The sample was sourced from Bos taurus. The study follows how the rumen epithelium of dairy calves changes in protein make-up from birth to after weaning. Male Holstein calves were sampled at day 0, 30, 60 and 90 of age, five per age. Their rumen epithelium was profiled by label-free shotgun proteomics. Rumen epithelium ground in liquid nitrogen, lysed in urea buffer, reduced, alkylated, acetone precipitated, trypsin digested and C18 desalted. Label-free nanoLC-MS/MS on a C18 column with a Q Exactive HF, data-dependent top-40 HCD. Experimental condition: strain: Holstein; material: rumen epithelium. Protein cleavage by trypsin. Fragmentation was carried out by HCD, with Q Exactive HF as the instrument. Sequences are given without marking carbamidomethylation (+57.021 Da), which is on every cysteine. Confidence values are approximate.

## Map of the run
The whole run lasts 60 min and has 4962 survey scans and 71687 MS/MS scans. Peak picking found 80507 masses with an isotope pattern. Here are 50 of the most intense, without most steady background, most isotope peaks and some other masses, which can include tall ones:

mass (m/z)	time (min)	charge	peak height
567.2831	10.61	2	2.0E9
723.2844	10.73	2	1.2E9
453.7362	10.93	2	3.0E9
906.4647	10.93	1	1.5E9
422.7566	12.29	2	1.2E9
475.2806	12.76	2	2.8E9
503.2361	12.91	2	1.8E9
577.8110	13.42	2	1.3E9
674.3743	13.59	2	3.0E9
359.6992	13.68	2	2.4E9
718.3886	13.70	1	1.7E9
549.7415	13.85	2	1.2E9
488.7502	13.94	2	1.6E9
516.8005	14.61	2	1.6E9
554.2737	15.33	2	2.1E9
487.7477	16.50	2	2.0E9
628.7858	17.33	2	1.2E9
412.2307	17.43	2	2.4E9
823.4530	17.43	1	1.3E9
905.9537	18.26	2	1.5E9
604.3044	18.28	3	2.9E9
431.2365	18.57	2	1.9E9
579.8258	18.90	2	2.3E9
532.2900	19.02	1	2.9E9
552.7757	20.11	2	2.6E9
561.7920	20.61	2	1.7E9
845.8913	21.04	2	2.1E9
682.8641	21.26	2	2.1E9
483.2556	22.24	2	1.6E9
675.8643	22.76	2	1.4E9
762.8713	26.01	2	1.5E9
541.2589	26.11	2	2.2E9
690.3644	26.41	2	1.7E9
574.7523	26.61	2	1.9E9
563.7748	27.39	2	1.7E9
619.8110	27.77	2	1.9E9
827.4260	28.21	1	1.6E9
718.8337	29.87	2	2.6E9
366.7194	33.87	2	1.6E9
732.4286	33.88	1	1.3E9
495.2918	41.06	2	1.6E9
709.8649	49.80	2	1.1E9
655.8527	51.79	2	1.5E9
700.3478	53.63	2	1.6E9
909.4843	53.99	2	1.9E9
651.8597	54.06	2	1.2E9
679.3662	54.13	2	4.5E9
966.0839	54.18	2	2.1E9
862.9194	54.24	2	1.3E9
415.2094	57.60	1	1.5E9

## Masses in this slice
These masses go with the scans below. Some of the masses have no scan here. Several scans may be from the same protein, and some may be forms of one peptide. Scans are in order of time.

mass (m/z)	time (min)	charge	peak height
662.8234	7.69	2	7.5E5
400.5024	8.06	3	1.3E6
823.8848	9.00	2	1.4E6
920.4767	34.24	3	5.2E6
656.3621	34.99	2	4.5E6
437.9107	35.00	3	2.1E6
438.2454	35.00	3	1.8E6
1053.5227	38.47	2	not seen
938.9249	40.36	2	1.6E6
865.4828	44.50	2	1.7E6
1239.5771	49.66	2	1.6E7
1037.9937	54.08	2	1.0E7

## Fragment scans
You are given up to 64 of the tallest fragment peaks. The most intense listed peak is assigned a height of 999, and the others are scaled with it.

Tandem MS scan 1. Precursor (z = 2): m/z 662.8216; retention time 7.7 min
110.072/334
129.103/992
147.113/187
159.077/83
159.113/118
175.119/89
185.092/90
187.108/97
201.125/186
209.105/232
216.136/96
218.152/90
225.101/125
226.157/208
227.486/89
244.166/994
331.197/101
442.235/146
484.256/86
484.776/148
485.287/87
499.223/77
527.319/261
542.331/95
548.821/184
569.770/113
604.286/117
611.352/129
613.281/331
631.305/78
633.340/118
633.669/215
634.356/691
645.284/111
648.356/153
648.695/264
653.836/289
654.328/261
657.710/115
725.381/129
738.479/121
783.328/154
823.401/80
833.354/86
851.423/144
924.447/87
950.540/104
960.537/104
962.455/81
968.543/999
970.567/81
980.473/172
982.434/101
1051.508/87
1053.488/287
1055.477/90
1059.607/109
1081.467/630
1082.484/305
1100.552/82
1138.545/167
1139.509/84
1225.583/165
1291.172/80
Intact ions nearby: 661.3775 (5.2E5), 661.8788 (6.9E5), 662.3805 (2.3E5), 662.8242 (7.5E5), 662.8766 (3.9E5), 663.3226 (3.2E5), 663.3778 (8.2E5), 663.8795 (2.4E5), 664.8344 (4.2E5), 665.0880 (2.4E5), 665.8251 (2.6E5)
Top candidate: VSSAEGAAKEEPK and a sodium ion in place of a proton (+21.982 Da), position not fixed by the fragments - highly likely
Peak annotations: 244.166 is y2; 129.103 is y1-H2O; 1081.467 is b11; 613.281 is y12^2; 1053.488 is a11; 226.157 is y2-H2O; 147.113 is y1; 980.473 is y9; 1138.545 is y11; 1225.583 is y12; 851.423 is y8; 159.113 is a2; 604.286 is y12-H2O^2; 569.770 is y11^2; 187.108 is b2; 1051.508 is y10; 962.455 is y9-H2O

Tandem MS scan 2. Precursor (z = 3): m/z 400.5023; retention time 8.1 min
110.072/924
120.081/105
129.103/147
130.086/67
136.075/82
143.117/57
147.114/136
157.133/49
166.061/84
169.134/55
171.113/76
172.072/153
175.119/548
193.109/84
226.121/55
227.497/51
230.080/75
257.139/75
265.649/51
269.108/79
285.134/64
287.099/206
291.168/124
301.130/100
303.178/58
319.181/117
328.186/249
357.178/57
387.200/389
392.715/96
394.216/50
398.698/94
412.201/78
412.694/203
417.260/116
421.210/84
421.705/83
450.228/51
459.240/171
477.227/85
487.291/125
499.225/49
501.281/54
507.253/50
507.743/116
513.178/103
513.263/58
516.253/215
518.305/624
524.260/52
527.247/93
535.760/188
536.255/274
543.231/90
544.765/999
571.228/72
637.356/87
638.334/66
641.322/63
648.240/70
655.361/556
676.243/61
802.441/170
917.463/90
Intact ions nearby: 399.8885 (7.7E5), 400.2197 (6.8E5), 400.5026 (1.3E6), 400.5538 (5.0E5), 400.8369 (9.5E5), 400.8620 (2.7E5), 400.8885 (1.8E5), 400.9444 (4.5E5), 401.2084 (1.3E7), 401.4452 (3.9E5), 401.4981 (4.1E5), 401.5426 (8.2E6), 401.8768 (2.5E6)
Top candidate: HMEDYHPDR - almost certain
Peak annotations: 110.072 is Imm-H; 175.119 is y1; 387.200 is y3; 513.178 is b4; 136.075 is Imm-Y; 269.108 is b2; 676.243 is b5; 524.260 is y4
Likely co-fragmented peptide: MRPQQAPVSGK [z=3] - 147.114 is y1; 291.168 is y3; 487.291 is y5; 513.263 is b4; 641.322 is b5

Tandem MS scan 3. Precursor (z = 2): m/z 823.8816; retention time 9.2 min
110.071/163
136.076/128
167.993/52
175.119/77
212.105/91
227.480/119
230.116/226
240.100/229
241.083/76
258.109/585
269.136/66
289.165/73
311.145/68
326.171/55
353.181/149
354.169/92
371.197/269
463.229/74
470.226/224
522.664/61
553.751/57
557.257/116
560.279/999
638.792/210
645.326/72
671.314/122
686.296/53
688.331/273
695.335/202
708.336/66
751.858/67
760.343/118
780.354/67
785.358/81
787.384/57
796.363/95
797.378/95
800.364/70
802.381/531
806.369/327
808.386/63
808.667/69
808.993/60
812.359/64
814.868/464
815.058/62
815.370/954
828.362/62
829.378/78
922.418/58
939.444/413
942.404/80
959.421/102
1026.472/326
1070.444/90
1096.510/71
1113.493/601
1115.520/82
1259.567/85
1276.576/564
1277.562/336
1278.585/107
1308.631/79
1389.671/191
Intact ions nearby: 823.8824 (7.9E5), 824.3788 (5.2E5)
Top candidate: QEIYSSHNQPSSGGR - almost certain
Peak annotations: 560.279 is y6; 815.370 is precursor-NH3^2; 1113.493 is y11; 258.109 is b2; 1276.576 is y12; 802.381 is y8; 814.868 is precursor-H2O^2; 939.444 is y9; 1026.472 is y10; 688.331 is y7; 371.197 is b3; 240.100 is b2-H2O; 230.116 is a2; 470.226 is y9^2; 638.792 is y12^2; 695.335 is y13^2; 1389.671 is y13; 110.071 is Imm-H; 353.181 is b3-H2O; 136.076 is Imm-Y; 671.314 is y7-NH3; 557.257 is y11^2; 959.421 is b8; 354.169 is b3-NH3; 1070.444 is b9-NH3; 785.358 is y8-NH3; 942.404 is b8-NH3; 175.119 is y1; 241.083 is b2-NH3; 463.229 is y5; 289.165 is y3; 828.362 is b7-NH3; 922.418 is y9-NH3

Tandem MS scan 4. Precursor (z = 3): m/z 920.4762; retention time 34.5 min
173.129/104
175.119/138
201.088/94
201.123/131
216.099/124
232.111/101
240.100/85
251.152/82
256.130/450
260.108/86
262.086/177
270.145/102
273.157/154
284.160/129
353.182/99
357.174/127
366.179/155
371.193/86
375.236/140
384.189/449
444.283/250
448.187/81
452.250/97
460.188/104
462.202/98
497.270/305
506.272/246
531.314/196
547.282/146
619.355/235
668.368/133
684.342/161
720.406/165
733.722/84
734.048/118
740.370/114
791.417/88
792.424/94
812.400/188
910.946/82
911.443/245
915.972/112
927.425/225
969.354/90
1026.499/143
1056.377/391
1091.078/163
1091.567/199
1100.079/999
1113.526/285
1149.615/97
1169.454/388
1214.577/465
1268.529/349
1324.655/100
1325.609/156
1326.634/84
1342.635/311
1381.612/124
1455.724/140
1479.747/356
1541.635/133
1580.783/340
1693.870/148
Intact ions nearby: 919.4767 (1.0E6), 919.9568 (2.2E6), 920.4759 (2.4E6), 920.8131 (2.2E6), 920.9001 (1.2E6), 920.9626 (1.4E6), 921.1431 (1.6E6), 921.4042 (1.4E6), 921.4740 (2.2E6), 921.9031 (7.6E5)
Top candidate: ISTCVPGTLHITPNTEQELHSPTVK - highly likely
Peak annotations: 1100.079 is y20^2; 256.130 is int. PGT; 1479.747 is y13; 1580.783 is y14; 444.283 is y4; 506.272 is int. PGTLH; 619.355 is int. PGTLHI; 1091.567 is y20-NH3^2; 531.314 is y5; 1091.078 is y20-H2O^2; 1693.870 is y15; 668.368 is y6; 201.123 is b2; 284.160 is b3-H2O; 740.370 is y13^2; 915.972 is y16^2; 173.129 is a2; 353.182 is int. QEL-H2O; 462.202 is b4; 1149.615 is y21^2; 371.193 is int. QEL; 448.187 is int. STCV
Likely co-fragmented peptide: EAVCIVLSDDTCSDEK [z=2] - 201.088 is b2; 460.188 is b4; 1056.377 is y9; 1268.529 is y11; 1381.612 is y12

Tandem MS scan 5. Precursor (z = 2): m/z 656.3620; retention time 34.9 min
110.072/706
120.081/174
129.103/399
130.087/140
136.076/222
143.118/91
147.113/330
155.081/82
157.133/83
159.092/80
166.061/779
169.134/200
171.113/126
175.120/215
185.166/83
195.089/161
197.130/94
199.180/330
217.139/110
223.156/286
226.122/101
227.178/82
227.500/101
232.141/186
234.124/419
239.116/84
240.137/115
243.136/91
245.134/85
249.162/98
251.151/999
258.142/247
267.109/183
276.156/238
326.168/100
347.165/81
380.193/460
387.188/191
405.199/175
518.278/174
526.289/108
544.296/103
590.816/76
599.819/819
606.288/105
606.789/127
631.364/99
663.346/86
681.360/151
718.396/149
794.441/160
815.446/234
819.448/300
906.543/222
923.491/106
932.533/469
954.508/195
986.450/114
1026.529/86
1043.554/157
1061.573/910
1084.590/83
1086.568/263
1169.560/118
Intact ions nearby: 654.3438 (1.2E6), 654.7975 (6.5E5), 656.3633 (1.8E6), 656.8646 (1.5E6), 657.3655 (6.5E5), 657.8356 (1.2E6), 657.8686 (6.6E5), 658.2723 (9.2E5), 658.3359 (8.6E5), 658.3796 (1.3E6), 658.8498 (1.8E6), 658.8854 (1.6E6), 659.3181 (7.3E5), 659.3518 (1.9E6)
Top candidate: IHELTSLLEEK - almost certain
Peak annotations: 251.151 is b2; 1061.573 is y9; 599.819 is y10^2; 110.072 is Imm-H; 932.533 is y8; 380.193 is b3; 129.103 is y1-H2O; 147.113 is y1; 199.180 is int. LL-CO; 819.448 is y7; 223.156 is a2; 258.142 is y2-H2O; 276.156 is y2; 387.188 is y3-H2O; 267.109 is int. HE; 405.199 is y3; 518.278 is y4; 794.441 is b7; 1043.554 is y9-H2O; 681.360 is b6; 718.396 is y6; 130.087 is y1-NH3; 631.364 is y5; 243.136 is int. EL; 663.346 is b6-H2O; 239.116 is int. HE-CO; 227.178 is int. LL; 590.816 is y10-H2O^2

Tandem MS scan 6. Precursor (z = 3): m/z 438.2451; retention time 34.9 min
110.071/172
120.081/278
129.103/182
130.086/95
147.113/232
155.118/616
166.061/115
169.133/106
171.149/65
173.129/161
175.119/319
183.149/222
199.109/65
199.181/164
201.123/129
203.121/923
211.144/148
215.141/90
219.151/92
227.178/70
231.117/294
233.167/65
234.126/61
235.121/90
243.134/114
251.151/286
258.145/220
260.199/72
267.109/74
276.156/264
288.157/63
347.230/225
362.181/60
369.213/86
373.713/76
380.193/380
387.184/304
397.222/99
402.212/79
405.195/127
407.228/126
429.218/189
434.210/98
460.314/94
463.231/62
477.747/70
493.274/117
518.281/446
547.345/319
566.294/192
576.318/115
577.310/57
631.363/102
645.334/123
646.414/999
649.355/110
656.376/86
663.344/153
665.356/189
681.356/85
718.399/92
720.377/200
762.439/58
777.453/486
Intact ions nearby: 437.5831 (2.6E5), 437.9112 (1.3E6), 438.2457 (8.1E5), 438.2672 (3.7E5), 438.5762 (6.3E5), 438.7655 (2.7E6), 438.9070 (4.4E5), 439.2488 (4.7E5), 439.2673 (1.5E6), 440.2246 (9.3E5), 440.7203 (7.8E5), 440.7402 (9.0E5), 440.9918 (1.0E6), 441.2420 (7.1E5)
Top candidate: IHELTSLLEEK as its M+1 isotope - almost certain
Peak annotations: 518.281 is y4; 380.193 is b3; 387.184 is y3-H2O; 251.151 is b2; 276.156 is y2; 147.113 is y1; 258.145 is y2-H2O; 129.103 is y1-H2O; 110.071 is Imm-H; 663.344 is b6-H2O; 405.195 is y3; 493.274 is b4; 576.318 is b5-H2O; 631.363 is y5; 130.086 is y1-NH3; 718.399 is y6; 681.356 is b6; 362.181 is b3-H2O

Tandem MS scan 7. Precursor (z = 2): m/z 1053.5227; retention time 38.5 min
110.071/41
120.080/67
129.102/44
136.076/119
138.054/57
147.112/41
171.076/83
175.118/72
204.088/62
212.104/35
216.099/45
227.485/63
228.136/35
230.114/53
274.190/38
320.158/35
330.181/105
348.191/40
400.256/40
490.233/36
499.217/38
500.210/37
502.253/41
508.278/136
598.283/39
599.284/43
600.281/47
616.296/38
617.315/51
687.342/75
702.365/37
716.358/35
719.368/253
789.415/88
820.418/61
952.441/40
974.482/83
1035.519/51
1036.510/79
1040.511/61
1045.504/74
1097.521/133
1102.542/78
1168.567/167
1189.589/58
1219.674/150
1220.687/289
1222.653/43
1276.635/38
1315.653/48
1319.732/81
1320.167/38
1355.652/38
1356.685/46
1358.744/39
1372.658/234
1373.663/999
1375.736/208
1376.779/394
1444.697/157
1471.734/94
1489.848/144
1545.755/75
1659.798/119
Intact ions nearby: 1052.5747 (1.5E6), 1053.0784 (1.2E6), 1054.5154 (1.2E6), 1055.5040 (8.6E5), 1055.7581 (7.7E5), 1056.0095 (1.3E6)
Top candidate: LSFVNTAPSSGAGQGSELEVR - almost certain
Peak annotations: 1373.663 is y14; 1444.697 is y15; 1659.798 is y17; 330.181 is b3-H2O; 789.415 is y7; 974.482 is y9; 1102.542 is y11; 1545.755 is y16; 687.342 is y14^2; 175.118 is y1; 120.080 is Imm-F; 1189.589 is b13; 216.099 is int. SGA; 348.191 is b3; 1355.652 is y14-H2O; 1276.635 is y13; 274.190 is y2; 716.358 is b7-NH3
Likely co-fragmented peptide: GVYSTQVGFAGGYTPNPTYK [z=2] - 147.112 is y1; 508.278 is y4; 820.418 is y7; 1040.511 is y9; 1168.567 is y11; 1372.658 is y13; 1471.734 is y14

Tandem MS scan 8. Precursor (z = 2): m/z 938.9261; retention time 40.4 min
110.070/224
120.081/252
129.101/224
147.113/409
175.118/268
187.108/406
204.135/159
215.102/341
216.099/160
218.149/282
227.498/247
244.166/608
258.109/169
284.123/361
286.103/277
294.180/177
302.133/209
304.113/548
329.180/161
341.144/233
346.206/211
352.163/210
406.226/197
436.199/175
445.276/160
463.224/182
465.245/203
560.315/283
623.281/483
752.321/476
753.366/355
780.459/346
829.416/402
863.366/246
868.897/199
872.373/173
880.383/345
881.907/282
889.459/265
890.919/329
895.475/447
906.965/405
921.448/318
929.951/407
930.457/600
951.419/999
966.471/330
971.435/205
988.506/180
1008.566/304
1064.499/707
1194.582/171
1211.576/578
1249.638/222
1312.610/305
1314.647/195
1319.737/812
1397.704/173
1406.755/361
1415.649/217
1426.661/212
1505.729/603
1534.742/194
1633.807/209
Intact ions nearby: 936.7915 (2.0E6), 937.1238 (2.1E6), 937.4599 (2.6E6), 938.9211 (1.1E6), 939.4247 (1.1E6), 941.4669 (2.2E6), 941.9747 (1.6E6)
Top candidate: TSDFNTFLAQEGCTTGK - almost certain
Peak annotations: 951.419 is y9; 1064.499 is y10; 1211.576 is y11; 304.113 is b3; 623.281 is y6; 752.321 is y7; 147.113 is y1; 187.108 is y2-NH3; 880.383 is y8; 1312.610 is y12; 286.103 is b3-H2O; 120.081 is Imm-F; 863.366 is y8-NH3; 129.101 is y1-H2O; 1426.661 is y13; 406.226 is y4; 204.135 is y2
Likely co-fragmented peptide: QTNHFNFVSLEDVQAK [z=2] - 218.149 is y2; 346.206 is y3; 445.276 is y4; 889.459 is y8; 1249.638 is y11

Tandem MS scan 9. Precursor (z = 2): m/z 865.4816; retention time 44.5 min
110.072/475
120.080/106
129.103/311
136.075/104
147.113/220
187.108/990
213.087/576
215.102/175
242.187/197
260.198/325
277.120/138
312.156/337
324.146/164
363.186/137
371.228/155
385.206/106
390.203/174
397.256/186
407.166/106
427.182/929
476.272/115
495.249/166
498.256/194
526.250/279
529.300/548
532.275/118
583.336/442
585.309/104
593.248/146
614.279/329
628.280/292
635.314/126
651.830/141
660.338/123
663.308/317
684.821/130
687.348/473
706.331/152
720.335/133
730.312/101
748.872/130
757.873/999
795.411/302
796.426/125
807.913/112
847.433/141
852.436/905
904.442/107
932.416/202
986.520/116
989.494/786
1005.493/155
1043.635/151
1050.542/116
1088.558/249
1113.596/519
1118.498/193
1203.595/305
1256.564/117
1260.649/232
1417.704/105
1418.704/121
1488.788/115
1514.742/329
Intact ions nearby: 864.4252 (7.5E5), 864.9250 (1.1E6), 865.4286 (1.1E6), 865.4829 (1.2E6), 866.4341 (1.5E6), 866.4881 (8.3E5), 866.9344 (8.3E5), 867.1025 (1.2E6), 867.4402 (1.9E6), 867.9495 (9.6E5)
Top candidate: LKEVFPTAALMPGVEK - highly likely
Peak annotations: 529.300 is y5; 1113.596 is y11; 129.103 is y1-H2O; 1260.649 is y12; 147.113 is y1; 242.187 is b2; 371.228 is b3; 660.338 is y6; 1488.788 is y14; 120.080 is Imm-F

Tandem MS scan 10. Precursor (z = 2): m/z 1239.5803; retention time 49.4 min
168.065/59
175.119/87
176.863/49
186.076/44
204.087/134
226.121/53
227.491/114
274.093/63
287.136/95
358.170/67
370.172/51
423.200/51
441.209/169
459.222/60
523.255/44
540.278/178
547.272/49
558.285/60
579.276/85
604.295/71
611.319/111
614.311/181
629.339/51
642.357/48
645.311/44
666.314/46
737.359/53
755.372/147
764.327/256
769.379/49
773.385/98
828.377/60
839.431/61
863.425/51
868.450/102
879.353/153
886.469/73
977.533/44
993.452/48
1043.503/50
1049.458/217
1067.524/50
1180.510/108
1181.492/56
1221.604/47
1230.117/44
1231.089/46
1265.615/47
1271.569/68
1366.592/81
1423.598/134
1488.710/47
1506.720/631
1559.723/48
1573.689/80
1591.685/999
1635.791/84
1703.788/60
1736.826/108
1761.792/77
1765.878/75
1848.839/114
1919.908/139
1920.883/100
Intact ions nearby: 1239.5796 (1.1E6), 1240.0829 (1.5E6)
Top candidate: FASYCLTEPGSGSDAASLMTSAVR - about even
Peak annotations: 1506.720 is y16; 1736.826 is y18; 175.119 is y1; 1265.615 is y13; 1488.710 is y16-H2O

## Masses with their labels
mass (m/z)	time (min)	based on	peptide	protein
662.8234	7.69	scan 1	VSSAEGAAKEEPK, carrying a sodium ion in place of a proton (+21.982 Da) at an undetermined site	HMGN1
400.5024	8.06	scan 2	HMEDYHPDR	ARHGEF7
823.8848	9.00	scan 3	QEIYSSHNQPSSGGR	POF1B
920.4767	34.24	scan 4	ISTCVPGTLHITPNTEQELHSPTVK	a variant or close relative of POF1B
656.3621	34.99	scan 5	IHELTSLLEEK	POF1B
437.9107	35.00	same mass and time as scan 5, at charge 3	IHELTSLLEEK	POF1B
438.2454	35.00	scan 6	IHELTSLLEEK as its M+1 isotope	POF1B
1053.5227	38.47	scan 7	LSFVNTAPSSGAGQGSELEVR	NECTIN2
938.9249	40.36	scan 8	TSDFNTFLAQEGCTTGK	CHORDC1
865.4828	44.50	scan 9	LKEVFPTAALMPGVEK	PUDP
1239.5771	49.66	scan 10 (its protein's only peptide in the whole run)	FASYCLTEPGSGSDAASLMTSAVR (uncertain)	ACAD8, if the peptide is right (rests on one peptide)
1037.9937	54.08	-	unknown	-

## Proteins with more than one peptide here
- Scans 3, 4, 5 and 6: 3 peptides of POF1B actin binding protein (POF1B, A0A3Q1M9P6) or of its close relatives.